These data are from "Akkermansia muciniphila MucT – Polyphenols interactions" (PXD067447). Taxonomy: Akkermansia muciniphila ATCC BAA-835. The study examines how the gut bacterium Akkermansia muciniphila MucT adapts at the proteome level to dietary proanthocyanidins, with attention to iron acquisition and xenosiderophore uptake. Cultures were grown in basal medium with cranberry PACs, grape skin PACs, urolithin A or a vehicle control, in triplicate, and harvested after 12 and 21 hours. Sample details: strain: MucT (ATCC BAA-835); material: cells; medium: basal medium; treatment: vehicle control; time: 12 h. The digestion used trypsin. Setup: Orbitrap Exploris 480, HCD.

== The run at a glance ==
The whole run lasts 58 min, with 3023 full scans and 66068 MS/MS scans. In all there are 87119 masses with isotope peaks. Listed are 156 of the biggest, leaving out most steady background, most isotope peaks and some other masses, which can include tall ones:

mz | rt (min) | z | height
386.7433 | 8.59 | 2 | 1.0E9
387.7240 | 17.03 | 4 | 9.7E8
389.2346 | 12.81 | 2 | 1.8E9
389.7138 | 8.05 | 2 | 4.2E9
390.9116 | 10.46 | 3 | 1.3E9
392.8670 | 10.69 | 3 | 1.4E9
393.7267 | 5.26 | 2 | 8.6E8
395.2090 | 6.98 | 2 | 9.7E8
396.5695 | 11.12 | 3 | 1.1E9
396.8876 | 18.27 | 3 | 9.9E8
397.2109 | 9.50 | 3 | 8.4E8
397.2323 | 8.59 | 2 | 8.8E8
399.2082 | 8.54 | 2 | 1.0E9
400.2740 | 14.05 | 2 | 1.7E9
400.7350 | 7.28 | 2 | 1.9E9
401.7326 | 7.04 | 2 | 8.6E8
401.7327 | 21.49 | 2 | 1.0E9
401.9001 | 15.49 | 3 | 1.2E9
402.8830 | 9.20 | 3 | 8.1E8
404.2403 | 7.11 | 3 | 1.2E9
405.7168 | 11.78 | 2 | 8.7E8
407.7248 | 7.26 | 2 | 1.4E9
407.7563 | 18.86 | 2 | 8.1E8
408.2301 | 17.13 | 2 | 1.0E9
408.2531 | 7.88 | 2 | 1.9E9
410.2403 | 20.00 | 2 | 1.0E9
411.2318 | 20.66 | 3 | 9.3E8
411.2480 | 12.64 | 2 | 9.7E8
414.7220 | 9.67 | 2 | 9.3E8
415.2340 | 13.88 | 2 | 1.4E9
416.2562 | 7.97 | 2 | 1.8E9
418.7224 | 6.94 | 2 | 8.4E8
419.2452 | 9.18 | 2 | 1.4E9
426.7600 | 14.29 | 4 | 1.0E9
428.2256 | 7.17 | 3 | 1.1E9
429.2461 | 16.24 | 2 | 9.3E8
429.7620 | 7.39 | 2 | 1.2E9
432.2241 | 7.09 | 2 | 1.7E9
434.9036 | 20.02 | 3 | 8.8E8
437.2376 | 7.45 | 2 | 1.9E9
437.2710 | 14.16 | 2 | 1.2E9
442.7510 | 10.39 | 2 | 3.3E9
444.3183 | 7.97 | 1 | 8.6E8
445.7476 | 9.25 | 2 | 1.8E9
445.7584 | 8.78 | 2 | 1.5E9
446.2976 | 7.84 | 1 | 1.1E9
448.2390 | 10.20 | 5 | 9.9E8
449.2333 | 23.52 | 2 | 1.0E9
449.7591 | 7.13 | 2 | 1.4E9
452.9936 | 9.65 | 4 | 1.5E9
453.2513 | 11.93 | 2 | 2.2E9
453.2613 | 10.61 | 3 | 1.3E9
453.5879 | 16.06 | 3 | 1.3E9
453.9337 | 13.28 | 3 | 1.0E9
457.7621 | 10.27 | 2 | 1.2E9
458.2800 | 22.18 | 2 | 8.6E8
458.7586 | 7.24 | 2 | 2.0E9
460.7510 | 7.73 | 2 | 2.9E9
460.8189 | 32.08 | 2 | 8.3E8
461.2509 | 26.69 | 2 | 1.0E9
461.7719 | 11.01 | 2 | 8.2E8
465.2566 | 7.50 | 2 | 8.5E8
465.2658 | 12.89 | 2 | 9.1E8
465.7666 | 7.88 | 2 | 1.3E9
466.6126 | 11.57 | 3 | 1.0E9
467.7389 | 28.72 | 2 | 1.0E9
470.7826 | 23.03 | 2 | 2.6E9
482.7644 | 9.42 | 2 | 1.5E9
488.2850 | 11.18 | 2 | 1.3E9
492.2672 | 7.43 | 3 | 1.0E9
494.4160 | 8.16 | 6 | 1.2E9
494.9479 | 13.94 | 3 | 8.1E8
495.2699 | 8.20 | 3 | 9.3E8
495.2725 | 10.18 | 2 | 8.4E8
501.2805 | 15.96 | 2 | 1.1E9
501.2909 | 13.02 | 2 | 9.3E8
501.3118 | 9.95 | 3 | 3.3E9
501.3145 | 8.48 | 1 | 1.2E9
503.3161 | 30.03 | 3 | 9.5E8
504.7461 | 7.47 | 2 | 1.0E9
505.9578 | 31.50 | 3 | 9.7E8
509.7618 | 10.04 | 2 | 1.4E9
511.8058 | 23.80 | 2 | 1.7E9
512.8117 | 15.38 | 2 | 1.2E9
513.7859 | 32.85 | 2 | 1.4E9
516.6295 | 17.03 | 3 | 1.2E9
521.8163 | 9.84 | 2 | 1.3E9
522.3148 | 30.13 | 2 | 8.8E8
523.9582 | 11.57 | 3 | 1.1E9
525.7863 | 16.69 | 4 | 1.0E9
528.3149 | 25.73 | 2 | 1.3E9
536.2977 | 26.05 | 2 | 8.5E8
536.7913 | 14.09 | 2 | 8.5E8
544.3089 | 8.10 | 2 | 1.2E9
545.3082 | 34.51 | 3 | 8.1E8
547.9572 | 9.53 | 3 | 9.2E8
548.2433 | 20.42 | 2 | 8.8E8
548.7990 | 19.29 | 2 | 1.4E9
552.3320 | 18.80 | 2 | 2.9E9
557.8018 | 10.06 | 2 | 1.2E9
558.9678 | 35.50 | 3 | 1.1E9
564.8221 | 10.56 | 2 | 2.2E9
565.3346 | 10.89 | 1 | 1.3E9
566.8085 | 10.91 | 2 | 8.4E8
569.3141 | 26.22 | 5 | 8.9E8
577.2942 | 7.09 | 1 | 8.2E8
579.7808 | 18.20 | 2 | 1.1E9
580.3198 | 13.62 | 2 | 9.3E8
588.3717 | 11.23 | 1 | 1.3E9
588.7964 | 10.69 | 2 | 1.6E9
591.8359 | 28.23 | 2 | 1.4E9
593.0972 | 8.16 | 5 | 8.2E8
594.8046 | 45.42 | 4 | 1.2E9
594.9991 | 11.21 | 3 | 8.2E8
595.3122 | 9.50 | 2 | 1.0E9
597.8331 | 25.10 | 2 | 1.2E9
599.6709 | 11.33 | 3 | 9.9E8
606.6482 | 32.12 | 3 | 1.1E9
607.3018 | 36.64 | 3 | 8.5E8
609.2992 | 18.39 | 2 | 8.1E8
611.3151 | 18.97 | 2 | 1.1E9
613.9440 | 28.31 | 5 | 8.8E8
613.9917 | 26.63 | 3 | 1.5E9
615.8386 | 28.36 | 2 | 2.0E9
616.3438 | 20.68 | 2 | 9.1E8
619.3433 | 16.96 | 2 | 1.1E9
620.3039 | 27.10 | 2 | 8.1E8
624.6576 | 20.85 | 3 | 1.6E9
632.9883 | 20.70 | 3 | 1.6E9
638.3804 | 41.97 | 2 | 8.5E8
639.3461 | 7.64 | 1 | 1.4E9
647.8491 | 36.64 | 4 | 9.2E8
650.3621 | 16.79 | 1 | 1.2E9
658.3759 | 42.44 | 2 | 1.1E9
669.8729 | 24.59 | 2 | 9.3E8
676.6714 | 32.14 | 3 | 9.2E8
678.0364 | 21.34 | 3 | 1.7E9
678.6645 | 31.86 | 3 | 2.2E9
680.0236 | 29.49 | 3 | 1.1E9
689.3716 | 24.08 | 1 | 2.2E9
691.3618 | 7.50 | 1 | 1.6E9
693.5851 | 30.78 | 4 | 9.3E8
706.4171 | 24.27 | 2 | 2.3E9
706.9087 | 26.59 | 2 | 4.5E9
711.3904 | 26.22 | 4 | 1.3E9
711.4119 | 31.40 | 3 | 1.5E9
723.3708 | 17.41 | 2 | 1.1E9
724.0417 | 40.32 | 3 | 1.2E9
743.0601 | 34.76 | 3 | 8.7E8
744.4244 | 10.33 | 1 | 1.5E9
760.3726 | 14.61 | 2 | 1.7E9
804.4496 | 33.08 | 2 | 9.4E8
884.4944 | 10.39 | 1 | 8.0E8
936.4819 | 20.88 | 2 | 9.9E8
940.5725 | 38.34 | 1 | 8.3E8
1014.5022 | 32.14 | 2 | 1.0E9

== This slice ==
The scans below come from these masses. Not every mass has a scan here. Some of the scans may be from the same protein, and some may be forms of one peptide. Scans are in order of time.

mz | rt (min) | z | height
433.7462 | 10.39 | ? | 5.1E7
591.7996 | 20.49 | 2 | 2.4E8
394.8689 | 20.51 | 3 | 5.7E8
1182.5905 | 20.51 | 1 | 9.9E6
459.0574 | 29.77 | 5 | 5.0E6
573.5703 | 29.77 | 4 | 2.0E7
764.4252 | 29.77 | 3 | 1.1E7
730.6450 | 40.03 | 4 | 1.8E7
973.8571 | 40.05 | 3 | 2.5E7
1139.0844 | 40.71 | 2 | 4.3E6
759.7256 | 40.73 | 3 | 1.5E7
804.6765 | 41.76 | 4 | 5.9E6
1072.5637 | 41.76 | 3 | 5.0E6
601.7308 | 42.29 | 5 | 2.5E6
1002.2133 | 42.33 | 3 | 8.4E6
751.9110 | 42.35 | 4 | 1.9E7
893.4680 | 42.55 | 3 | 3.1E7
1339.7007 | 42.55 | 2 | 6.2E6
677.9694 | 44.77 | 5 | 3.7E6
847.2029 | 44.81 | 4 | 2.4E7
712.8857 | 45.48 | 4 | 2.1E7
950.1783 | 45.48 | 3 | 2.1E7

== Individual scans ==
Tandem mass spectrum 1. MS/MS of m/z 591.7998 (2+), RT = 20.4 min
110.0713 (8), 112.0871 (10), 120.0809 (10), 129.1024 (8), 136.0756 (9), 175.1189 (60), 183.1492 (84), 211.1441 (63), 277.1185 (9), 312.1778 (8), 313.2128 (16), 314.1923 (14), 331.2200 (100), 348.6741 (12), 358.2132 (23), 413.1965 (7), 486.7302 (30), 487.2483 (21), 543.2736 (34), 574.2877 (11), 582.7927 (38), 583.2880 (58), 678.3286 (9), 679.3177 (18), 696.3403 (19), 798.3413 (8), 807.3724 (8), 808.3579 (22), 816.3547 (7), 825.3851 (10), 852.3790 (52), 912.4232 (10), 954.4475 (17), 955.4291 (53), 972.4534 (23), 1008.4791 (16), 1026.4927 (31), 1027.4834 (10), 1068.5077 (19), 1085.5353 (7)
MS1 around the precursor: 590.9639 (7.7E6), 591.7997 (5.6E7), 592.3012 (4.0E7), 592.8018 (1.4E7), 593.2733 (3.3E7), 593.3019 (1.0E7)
Peak identities: [(175.12, "y1 +R"), (331.22, "y2 +R"), (696.34, "y5 +SYD"), (348.67, "y5^2"), (825.39, "y6 +E"), (413.20, "y6^2"), (972.45, "y7 +F"), (486.73, "y7^2"), (1085.54, "y8 +L"), (543.27, "y8^2"), (211.14, "b2 +PL"), (358.21, "b3 +F"), (574.29, "b5 +ES"), (852.38, "b7 +YD"), (1008.48, "b8 +R"), (314.19, "y2-NH3"), (678.33, "y5-H2O"), (679.32, "y5-NH3"), (807.37, "y6-H2O"), (808.36, "y6-NH3"), (954.45, "y7-H2O"), (955.43, "y7-NH3"), (1068.51, "y8-NH3"), (183.15, "a2"), (582.79, "parent-H2O^2"), (583.29, "parent-NH3^2"), (277.12, "FE internal"), (112.09, "immonium R-NH3"), (120.08, "immonium F"), (136.08, "immonium Y")]
Shortlist:
* PLFESYDRR	confident
Protein: GGGtGRT protein (Amuc_1903, B2UNK1)

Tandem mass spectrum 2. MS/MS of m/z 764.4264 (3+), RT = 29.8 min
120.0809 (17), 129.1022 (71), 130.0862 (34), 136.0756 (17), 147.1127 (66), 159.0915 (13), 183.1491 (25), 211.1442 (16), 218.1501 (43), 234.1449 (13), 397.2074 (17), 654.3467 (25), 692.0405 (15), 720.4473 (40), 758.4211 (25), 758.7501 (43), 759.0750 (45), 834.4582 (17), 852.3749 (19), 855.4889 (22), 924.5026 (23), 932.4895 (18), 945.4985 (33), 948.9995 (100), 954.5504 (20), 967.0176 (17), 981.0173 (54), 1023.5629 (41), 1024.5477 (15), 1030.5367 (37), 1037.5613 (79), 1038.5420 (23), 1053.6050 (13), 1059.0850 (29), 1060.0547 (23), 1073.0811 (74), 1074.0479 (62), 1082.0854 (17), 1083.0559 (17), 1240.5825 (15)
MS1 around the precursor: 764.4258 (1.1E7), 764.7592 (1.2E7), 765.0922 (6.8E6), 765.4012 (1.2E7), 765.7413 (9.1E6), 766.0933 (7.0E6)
Peak identities: [(147.11, "y1 +K"), (218.15, "y2 +A"), (720.45, "y12^2"), (211.14, "b2 +PL"), (852.37, "b7"), (945.50, "b15^2"), (981.02, "b16^2 +A"), (1037.56, "b17^2 +L"), (1073.08, "b18^2 +A"), (129.10, "y1-H2O"), (130.09, "y1-NH3"), (183.15, "a2"), (758.42, "parent-H2O^3"), (758.75, "parent-NH3^3"), (120.08, "immonium F"), (136.08, "immonium Y")]
Shortlist:
* PLFESYDRRIKQINEALAK	probable
Protein: GGGtGRT protein (Amuc_1903, B2UNK1)

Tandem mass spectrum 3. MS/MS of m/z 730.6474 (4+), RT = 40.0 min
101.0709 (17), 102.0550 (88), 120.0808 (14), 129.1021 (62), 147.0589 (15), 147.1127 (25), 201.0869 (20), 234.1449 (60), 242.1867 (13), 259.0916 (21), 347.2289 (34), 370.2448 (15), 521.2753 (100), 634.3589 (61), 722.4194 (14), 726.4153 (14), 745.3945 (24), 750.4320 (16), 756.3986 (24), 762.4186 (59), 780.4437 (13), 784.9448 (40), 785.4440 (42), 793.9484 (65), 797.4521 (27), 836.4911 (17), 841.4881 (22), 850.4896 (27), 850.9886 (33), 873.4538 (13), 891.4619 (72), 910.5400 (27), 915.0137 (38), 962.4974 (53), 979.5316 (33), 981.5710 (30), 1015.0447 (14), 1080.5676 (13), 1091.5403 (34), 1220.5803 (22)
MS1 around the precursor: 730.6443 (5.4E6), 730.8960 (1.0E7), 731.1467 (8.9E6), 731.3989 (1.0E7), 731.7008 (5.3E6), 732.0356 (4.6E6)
Peak identities: [(147.11, "y1 +K"), (234.14, "y2 +S"), (347.23, "y3 +L"), (521.28, "y4 +C[+71.0371]"), (634.36, "y5 +L"), (762.42, "y6 +Q"), (891.46, "y7 +E"), (962.50, "y8 +A"), (1091.54, "y9 +E"), (1220.58, "y10 +E"), (242.19, "b2 +IK"), (370.24, "b3 +Q"), (726.42, "b6 +INE"), (797.45, "b7 +A"), (910.54, "b8 +L"), (981.57, "b9 +A"), (750.43, "b14^2"), (793.95, "b15^2 +S"), (850.49, "b16^2 +I"), (915.01, "b17^2 +E"), (979.53, "b18^2 +E"), (1015.04, "b19^2 +A"), (129.10, "y1-H2O"), (745.39, "y6-NH3"), (873.45, "y7-H2O"), (784.94, "b15-H2O^2"), (841.49, "b16-H2O^2"), (201.09, "EA internal"), (259.09, "EE internal"), (101.07, "immonium Q"), (102.06, "immonium E"), (785.44, "b15-H2O^2 isotope"), (850.99, "b16^2 isotope")]
Shortlist:
* IKQINEALAKYGIGSIEEAEQLC[+71.0371]LSK	probable
Protein: GGGtGRT protein (Amuc_1903, B2UNK1)

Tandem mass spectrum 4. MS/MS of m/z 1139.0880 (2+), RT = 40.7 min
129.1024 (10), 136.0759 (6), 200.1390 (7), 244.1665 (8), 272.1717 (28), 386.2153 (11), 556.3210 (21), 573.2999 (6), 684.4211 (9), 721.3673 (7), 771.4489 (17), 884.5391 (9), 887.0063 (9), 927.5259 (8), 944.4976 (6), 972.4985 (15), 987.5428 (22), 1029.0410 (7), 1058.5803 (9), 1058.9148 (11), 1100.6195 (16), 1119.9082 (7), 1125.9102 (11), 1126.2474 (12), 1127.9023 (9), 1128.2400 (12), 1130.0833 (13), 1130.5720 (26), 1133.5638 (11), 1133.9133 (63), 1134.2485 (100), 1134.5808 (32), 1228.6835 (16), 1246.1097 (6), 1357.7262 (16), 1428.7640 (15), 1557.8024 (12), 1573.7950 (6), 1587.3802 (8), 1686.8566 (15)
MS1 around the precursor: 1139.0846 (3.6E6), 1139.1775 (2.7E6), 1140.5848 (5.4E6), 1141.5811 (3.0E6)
Peak identities: [(272.17, "y2 +PR"), (386.22, "y3 +N"), (556.32, "y5 +GI"), (684.42, "y6 +K"), (771.45, "y7 +S"), (884.54, "y8 +L"), (987.54, "y9 +C"), (1100.62, "y10 +L"), (1228.68, "y11 +Q"), (1357.73, "y12 +E"), (1428.76, "y13 +A"), (1557.80, "y14 +E"), (1686.86, "y15 +E"), (972.50, "y18^2 +GSI"), (1029.04, "y19^2 +I"), (573.30, "b6-H2O"), (1130.08, "parent-H2O^2"), (1130.57, "parent-NH3^2"), (136.08, "immonium Y")]
Shortlist:
* YGIGSIEEAEQLCLSKGINPR	confident
Protein: GGGtGRT protein (Amuc_1903, B2UNK1)

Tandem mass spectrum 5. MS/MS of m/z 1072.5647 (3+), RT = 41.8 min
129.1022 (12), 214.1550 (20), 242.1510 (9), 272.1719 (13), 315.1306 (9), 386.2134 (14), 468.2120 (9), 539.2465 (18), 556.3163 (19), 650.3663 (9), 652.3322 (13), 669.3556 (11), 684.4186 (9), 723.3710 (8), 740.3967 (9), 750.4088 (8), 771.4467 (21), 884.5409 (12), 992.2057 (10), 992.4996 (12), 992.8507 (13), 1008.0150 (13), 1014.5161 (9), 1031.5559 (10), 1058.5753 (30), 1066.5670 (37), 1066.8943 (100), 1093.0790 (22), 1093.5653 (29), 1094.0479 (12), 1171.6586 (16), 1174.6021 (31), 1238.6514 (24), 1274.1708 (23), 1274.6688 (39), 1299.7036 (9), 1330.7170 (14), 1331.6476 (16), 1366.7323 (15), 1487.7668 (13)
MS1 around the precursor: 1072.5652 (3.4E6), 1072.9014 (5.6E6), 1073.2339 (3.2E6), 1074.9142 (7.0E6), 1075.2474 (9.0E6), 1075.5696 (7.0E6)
Compared with scan 4, the neutral mass is about 938.51 Da heavier. Shared peaks include scan 4's y2, y3, y5, y6, y7 and y8.
Peak identities: [(272.17, "y2 +PR"), (386.21, "y3 +N"), (556.32, "y5 +GI"), (684.42, "y6 +K"), (771.45, "y7 +S"), (884.54, "y8 +L"), (1058.58, "y9 +C[+71.0371]"), (1171.66, "y10 +L"), (1299.70, "y11 +Q"), (650.37, "y11^2"), (750.41, "y13^2 +AE"), (1008.02, "y18^2"), (1093.08, "y20^2 +GI"), (1174.60, "y21^2 +Y"), (1238.65, "y22^2 +K"), (1274.17, "y23^2 +A"), (1330.72, "y24^2 +L"), (1487.77, "y27^2 +NEA"), (242.15, "b2 +QI"), (669.36, "b6"), (740.40, "b7 +A"), (1031.56, "b9 +KY"), (468.21, "b4-NH3"), (539.25, "b5-NH3"), (652.33, "b6-NH3"), (723.37, "b7-NH3"), (1014.52, "b9-NH3"), (214.16, "a2"), (1066.57, "parent-H2O^3"), (1066.89, "parent-NH3^3"), (315.13, "NEA internal"), (1274.67, "y23^2 isotope")]
Shortlist:
* QINEALAKYGIGSIEEAEQLC[+71.0371]LSKGINPR	probable
Protein: GGGtGRT protein (Amuc_1903, B2UNK1)

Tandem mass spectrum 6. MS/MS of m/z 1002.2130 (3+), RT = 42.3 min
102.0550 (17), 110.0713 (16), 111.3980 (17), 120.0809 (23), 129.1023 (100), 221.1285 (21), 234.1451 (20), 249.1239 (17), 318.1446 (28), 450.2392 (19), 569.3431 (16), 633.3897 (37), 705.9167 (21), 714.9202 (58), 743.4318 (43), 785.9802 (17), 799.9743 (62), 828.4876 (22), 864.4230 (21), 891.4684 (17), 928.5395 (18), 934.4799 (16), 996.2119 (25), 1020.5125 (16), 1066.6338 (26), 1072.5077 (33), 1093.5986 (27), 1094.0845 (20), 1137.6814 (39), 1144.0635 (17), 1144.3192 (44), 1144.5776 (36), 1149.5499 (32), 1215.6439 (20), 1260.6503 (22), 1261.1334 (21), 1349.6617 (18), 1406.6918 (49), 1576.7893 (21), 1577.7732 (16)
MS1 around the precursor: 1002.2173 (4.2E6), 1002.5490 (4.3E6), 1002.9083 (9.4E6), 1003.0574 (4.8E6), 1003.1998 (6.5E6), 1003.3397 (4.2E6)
Peak identities: [(234.15, "y2 +SK"), (450.24, "y4 +CL"), (891.47, "y8"), (1020.51, "y9 +E"), (1149.55, "y10 +E"), (1349.66, "y12 +SI"), (1406.69, "y13 +G"), (1576.79, "y15 +GI"), (934.48, "y17^2 +KY"), (1066.63, "b9"), (1137.68, "b10 +A"), (569.34, "b10^2"), (633.39, "b11^2 +K"), (714.92, "b12^2 +Y"), (743.43, "b13^2 +G"), (799.97, "b14^2 +I"), (828.49, "b15^2 +G"), (928.54, "b17^2 +SI"), (129.10, "y1-H2O"), (705.92, "b12-H2O^2"), (996.21, "parent-H2O^3"), (102.06, "immonium E")]
Shortlist:
* RIKQINEALAKYGIGSIEEAEQLCLSK	probable
Protein: GGGtGRT protein (Amuc_1903, B2UNK1)

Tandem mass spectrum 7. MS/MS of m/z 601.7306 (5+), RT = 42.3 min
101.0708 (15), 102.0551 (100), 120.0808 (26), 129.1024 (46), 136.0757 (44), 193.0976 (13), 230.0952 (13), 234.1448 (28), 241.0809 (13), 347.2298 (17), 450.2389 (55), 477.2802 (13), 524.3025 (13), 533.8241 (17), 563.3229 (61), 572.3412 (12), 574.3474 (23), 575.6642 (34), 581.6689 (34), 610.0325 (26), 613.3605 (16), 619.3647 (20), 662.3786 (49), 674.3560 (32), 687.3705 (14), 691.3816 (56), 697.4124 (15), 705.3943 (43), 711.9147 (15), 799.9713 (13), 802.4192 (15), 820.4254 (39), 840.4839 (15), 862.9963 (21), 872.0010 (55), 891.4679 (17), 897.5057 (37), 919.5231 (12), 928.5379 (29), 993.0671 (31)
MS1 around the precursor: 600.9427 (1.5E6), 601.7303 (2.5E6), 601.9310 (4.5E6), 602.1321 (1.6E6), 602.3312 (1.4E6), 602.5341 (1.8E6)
Same neutral mass as scan 6, in a different charge state and at about the same time. The peaks in common include that scan's b14^2, b17^2, y2, y4 and y8.
Peak identities: [(234.14, "y2 +SK"), (347.23, "y3 +L"), (450.24, "y4 +C"), (563.32, "y5 +L"), (691.38, "y6 +Q"), (820.43, "y7 +E"), (891.47, "y8 +A"), (477.28, "b8^2"), (533.82, "b9^2 +L"), (799.97, "b14^2"), (872.00, "b16^2 +GS"), (581.67, "b16^3"), (928.54, "b17^2 +I"), (619.36, "b17^3"), (993.07, "b18^2 +E"), (662.38, "b18^3"), (705.39, "b19^3 +E"), (129.10, "y1-H2O"), (674.36, "y6-NH3"), (802.42, "y7-H2O"), (863.00, "b16-H2O^2"), (101.07, "immonium Q"), (102.06, "immonium E"), (136.08, "immonium Y")]
Shortlist:
* RIKQINEALAKYGIGSIEEAEQLCLSK	confident
Protein: GGGtGRT protein (Amuc_1903, B2UNK1)

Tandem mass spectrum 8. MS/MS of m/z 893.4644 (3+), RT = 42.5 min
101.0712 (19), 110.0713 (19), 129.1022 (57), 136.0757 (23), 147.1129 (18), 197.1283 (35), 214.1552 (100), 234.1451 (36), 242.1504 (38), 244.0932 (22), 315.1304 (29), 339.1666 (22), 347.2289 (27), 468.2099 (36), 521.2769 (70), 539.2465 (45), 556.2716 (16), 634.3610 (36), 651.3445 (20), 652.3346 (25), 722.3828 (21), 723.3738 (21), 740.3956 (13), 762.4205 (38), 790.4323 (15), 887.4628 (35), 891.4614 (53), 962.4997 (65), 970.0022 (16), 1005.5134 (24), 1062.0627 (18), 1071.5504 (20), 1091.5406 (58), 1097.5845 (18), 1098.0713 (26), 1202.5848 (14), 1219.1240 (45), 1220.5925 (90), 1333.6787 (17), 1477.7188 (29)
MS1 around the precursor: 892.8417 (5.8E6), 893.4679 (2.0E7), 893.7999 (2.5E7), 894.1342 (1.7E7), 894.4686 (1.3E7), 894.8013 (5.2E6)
Relative to scan 3, the neutral mass is about 241.19 Da lighter. Shared peaks include that scan's y3, y4, y5, y6, y7, y8, y9 and y10. Shifted by that mass: scan 3's b7 to 556.27 (b5 here), b9 to 740.40 (b7 here).
Peak identities: [(147.11, "y1 +K"), (234.15, "y2 +S"), (347.23, "y3 +L"), (521.28, "y4 +C[+71.0371]"), (634.36, "y5 +L"), (762.42, "y6 +Q"), (891.46, "y7 +E"), (962.50, "y8 +A"), (1091.54, "y9 +E"), (1220.59, "y10 +E"), (1333.68, "y11 +I"), (1477.72, "y13 +GS"), (970.00, "y17^2"), (1005.51, "y18^2 +A"), (1062.06, "y19^2 +L"), (1097.58, "y20^2 +A"), (1219.12, "y22^2 +NE"), (242.15, "b2 +QI"), (556.27, "b5 +NEA"), (740.40, "b7 +LA"), (129.10, "y1-H2O"), (1202.58, "y10-H2O"), (339.17, "b3-NH3"), (468.21, "b4-NH3"), (539.25, "b5-NH3"), (651.34, "b6-H2O"), (652.33, "b6-NH3"), (722.38, "b7-H2O"), (723.37, "b7-NH3"), (1071.55, "b10-NH3"), (101.07, "a1"), (214.16, "a2"), (887.46, "parent-H2O^3"), (244.09, "NE internal"), (315.13, "NEA internal"), (136.08, "immonium Y")]
Shortlist:
* QINEALAKYGIGSIEEAEQLC[+71.0371]LSK	probable
Protein: GGGtGRT protein (Amuc_1903, B2UNK1)

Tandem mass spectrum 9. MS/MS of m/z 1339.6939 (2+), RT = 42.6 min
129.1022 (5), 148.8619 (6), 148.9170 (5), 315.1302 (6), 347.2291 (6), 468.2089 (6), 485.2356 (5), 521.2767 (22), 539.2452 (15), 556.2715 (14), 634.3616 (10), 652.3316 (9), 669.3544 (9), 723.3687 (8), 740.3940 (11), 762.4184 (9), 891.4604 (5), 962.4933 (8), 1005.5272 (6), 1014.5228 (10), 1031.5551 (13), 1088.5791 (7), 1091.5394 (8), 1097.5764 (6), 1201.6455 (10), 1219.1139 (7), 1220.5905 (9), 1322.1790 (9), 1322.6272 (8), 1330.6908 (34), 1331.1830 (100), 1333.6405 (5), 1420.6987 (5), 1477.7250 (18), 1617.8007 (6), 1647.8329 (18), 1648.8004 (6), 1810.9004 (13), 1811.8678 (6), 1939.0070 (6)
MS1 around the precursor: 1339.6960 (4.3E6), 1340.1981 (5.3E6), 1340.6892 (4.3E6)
Same neutral mass as scan 8, in a different charge state and at about the same time. The peaks in common include that scan's y7, y8, y9, y10, y13, y18^2, y20^2 and y22^2.
Peak identities: [(347.23, "y3 +LSK"), (521.28, "y4 +C[+71.0371]"), (634.36, "y5 +L"), (762.42, "y6 +Q"), (891.46, "y7 +E"), (962.49, "y8 +A"), (1091.54, "y9 +E"), (1220.59, "y10 +E"), (1420.70, "y12 +SI"), (1477.73, "y13 +G"), (1647.83, "y15 +GI"), (1810.90, "y16 +Y"), (1939.01, "y17 +K"), (1005.53, "y18^2 +A"), (1097.58, "y20^2 +AL"), (1219.11, "y22^2 +NE"), (485.24, "b4"), (556.27, "b5 +A"), (669.35, "b6 +L"), (740.39, "b7 +A"), (1031.56, "b9 +KY"), (1088.58, "b10 +G"), (1201.65, "b11 +I"), (129.10, "y1-H2O"), (468.21, "b4-NH3"), (539.25, "b5-NH3"), (652.33, "b6-NH3"), (723.37, "b7-NH3"), (1014.52, "b9-NH3"), (1330.69, "parent-H2O^2"), (1331.18, "parent-NH3^2"), (315.13, "NEA internal")]
Shortlist:
* QINEALAKYGIGSIEEAEQLC[+71.0371]LSK	probable
Protein: GGGtGRT protein (Amuc_1903, B2UNK1)

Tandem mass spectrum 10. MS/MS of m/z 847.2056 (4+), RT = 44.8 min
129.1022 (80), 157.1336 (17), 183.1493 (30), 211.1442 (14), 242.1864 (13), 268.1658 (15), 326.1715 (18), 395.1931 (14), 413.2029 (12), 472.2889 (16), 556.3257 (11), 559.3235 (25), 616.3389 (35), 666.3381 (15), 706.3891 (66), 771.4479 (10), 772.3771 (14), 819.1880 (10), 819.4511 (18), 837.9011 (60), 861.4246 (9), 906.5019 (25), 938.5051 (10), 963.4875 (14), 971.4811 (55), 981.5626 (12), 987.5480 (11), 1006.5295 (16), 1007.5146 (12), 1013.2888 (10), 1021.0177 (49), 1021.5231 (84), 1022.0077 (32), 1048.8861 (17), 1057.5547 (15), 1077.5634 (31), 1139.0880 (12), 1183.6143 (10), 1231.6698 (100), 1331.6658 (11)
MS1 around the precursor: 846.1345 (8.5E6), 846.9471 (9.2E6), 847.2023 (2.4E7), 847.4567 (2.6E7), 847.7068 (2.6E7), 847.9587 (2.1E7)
Peak identities: [(472.29, "y4"), (559.32, "y5 +S"), (706.39, "y6 +F"), (906.50, "y8 +SI"), (1021.52, "y9 +D"), (1231.67, "y11 +PI"), (616.34, "y11^2"), (861.42, "b9"), (1331.67, "b13"), (666.34, "b13^2"), (772.38, "b15^2 +PD"), (837.90, "b16^2 +M"), (971.48, "b19^2 +PIG"), (1021.02, "b20^2 +V"), (1077.56, "b21^2 +I"), (129.10, "a2"), (183.15, "PI-CO internal"), (211.14, "PI internal"), (268.17, "PIG internal"), (326.17, "PID internal"), (413.20, "PIDS internal")]
Shortlist:
* VGRGFATGDENKVPDMPIGVIPIDSIFSPVTR at M+1	probable
Protein: DNA-directed RNA polymerase subunit alpha (rpoA, B2UL53)

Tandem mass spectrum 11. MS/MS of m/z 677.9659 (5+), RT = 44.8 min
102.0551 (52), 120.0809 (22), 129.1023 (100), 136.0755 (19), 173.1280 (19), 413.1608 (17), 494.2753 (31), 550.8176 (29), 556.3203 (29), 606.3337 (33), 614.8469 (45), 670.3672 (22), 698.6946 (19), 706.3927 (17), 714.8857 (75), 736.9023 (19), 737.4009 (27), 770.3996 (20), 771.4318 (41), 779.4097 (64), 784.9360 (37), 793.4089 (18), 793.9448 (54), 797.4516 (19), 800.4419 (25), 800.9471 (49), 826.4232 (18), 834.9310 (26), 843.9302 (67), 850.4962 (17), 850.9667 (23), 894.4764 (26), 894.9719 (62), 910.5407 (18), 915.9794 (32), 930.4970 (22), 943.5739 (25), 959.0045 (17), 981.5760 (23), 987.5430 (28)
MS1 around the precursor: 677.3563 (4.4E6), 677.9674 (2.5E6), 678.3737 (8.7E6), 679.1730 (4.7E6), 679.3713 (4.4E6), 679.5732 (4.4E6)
Relative to scan 3, the neutral mass is about 466.23 Da heavier. Recurring here: that scan's b7, b8, b9, b15^2 and b16^2.
Peak identities: [(556.32, "y5"), (987.54, "y9"), (494.28, "y9^2"), (550.82, "y10^2 +L"), (614.85, "y11^2 +Q"), (714.89, "y13^2 +AE"), (779.41, "y14^2 +E"), (843.93, "y15^2 +E"), (930.50, "y26^3"), (797.45, "b7"), (910.54, "b8 +L"), (981.58, "b9 +A"), (793.94, "b15^2"), (850.50, "b16^2 +I"), (800.44, "b22^3"), (606.33, "y11-NH3^2"), (670.37, "y12-H2O^2"), (770.40, "y14-H2O^2"), (834.93, "y15-H2O^2"), (784.94, "b15-H2O^2"), (102.06, "immonium E"), (136.08, "immonium Y")]
Shortlist:
* IKQINEALAKYGIGSIEEAEQLCLSKGINPR	probable
Protein: GGGtGRT protein (Amuc_1903, B2UNK1)

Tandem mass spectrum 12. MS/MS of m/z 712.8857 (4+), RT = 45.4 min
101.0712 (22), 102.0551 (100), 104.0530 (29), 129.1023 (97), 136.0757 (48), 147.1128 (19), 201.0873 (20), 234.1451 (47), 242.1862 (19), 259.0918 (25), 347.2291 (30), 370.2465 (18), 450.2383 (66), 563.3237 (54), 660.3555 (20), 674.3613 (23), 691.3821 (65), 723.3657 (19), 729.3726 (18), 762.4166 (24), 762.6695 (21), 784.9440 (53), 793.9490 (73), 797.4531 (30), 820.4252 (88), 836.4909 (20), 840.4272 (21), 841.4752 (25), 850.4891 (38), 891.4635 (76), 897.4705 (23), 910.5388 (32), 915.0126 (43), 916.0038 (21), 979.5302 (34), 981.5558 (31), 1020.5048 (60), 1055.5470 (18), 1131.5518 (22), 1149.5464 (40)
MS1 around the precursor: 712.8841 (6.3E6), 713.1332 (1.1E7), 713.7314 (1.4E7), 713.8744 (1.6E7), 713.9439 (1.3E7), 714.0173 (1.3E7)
Compared with scan 3, this peptide measures about 71.05 Da lighter. Recurring here: scan 3's b8, b15^2, b16^2, b17^2, b18^2, y1, y2 and y3. Moved by the same mass: scan 3's y4 to 450.24, y5 to 563.32, y6 to 691.38, y7 to 820.43, y8 to 891.46.
Peak identities: [(147.11, "y1 +K"), (234.15, "y2 +S"), (347.23, "y3 +L"), (450.24, "y4 +C"), (563.32, "y5 +L"), (691.38, "y6 +Q"), (820.43, "y7 +E"), (891.46, "y8 +A"), (1020.50, "y9 +E"), (1149.55, "y10 +E"), (242.19, "b2 +IK"), (370.25, "b3 +Q"), (797.45, "b7"), (910.54, "b8 +L"), (793.95, "b15^2"), (850.49, "b16^2 +I"), (915.01, "b17^2 +E"), (979.53, "b18^2 +E"), (129.10, "y1-H2O"), (674.36, "y6-NH3"), (784.94, "b15-H2O^2"), (201.09, "EA internal"), (259.09, "EE internal"), (101.07, "immonium Q"), (102.06, "immonium E"), (136.08, "immonium Y")]
Shortlist:
* IKQINEALAKYGIGSIEEAEQLCLSK	confident
Protein: GGGtGRT protein (Amuc_1903, B2UNK1)

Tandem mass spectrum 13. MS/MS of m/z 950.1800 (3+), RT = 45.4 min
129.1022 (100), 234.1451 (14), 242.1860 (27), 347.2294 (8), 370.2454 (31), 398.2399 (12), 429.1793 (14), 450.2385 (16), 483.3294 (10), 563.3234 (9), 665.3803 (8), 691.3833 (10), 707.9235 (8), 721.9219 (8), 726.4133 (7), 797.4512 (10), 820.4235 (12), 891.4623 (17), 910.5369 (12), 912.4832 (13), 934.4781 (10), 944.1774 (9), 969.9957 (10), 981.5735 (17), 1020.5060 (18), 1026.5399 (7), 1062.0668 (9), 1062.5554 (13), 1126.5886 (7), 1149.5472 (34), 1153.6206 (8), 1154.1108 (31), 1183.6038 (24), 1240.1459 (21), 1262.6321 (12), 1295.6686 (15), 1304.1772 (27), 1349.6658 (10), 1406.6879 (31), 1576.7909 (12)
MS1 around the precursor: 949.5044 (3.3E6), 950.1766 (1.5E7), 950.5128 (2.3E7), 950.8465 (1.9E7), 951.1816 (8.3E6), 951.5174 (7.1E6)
Same neutral mass as scan 12, in a different charge state and at about the same time. Recurring here: scan 12's y3, y4, y5, y6, y7, y8, y9 and y10.
Peak identities: [(234.15, "y2 +SK"), (347.23, "y3 +L"), (450.24, "y4 +C"), (563.32, "y5 +L"), (691.38, "y6 +Q"), (820.42, "y7 +E"), (891.46, "y8 +A"), (1020.51, "y9 +E"), (1149.55, "y10 +E"), (1262.63, "y11 +I"), (1349.67, "y12 +S"), (1406.69, "y13 +G"), (1576.79, "y15 +GI"), (934.48, "y17^2 +KY"), (970.00, "y18^2 +A"), (1026.54, "y19^2 +L"), (1062.07, "y20^2 +A"), (1126.59, "y21^2 +E"), (1183.60, "y22^2 +N"), (1240.15, "y23^2 +I"), (1304.18, "y24^2 +Q"), (912.48, "y25^3 +K"), (242.19, "b2 +IK"), (370.25, "b3 +Q"), (483.33, "b4 +I"), (726.41, "b6 +NE"), (797.45, "b7 +A"), (910.54, "b8 +L"), (981.57, "b9 +A"), (665.38, "b12^2 +KYG"), (721.92, "b13^2 +I"), (129.10, "y1-H2O"), (1295.67, "y24-NH3^2"), (944.18, "parent-H2O^3")]
Shortlist:
* IKQINEALAKYGIGSIEEAEQLCLSK	confident
Protein: GGGtGRT protein (Amuc_1903, B2UNK1)

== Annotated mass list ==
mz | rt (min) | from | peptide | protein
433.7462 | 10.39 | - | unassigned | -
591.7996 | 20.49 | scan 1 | PLFESYDRR | GGGtGRT protein (B2UNK1)
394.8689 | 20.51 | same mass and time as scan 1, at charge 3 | PLFESYDRR | GGGtGRT protein (B2UNK1)
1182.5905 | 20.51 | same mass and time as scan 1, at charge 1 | PLFESYDRR | GGGtGRT protein (B2UNK1)
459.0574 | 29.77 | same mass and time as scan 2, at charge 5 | PLFESYDRRIKQINEALAK | GGGtGRT protein (B2UNK1)
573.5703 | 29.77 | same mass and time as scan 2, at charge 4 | PLFESYDRRIKQINEALAK | GGGtGRT protein (B2UNK1)
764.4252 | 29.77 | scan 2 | PLFESYDRRIKQINEALAK | GGGtGRT protein (B2UNK1)
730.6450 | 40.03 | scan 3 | IKQINEALAKYGIGSIEEAEQLC[+71.0371]LSK | GGGtGRT protein (B2UNK1)
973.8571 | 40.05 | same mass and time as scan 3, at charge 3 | IKQINEALAKYGIGSIEEAEQLC[+71.0371]LSK | GGGtGRT protein (B2UNK1)
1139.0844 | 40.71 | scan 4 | YGIGSIEEAEQLCLSKGINPR | GGGtGRT protein (B2UNK1)
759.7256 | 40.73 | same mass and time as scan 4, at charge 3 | YGIGSIEEAEQLCLSKGINPR | GGGtGRT protein (B2UNK1)
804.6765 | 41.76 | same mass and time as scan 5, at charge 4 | QINEALAKYGIGSIEEAEQLC[+71.0371]LSKGINPR | GGGtGRT protein (B2UNK1)
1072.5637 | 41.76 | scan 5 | QINEALAKYGIGSIEEAEQLC[+71.0371]LSKGINPR | GGGtGRT protein (B2UNK1)
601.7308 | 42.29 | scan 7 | RIKQINEALAKYGIGSIEEAEQLCLSK | GGGtGRT protein (B2UNK1)
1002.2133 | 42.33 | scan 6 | RIKQINEALAKYGIGSIEEAEQLCLSK | GGGtGRT protein (B2UNK1)
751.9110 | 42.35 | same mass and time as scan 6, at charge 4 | RIKQINEALAKYGIGSIEEAEQLCLSK | GGGtGRT protein (B2UNK1)
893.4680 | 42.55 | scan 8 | QINEALAKYGIGSIEEAEQLC[+71.0371]LSK | GGGtGRT protein (B2UNK1)
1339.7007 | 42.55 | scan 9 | QINEALAKYGIGSIEEAEQLC[+71.0371]LSK | GGGtGRT protein (B2UNK1)
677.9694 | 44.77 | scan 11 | IKQINEALAKYGIGSIEEAEQLCLSKGINPR | GGGtGRT protein (B2UNK1)
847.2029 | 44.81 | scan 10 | VGRGFATGDENKVPDMPIGVIPIDSIFSPVTR at M+1 | rpoA
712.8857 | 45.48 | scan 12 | IKQINEALAKYGIGSIEEAEQLCLSK | GGGtGRT protein (B2UNK1)
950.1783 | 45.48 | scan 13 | IKQINEALAKYGIGSIEEAEQLCLSK | GGGtGRT protein (B2UNK1)

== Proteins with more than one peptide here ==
- Scans 1, 2, 3, 4, 5, 6, 7, 8, 9, 11, 12 and 13: 8 peptides of GGGtGRT protein (Amuc_1903, B2UNK1). These scans cover residues 2-41 of its 335 residues.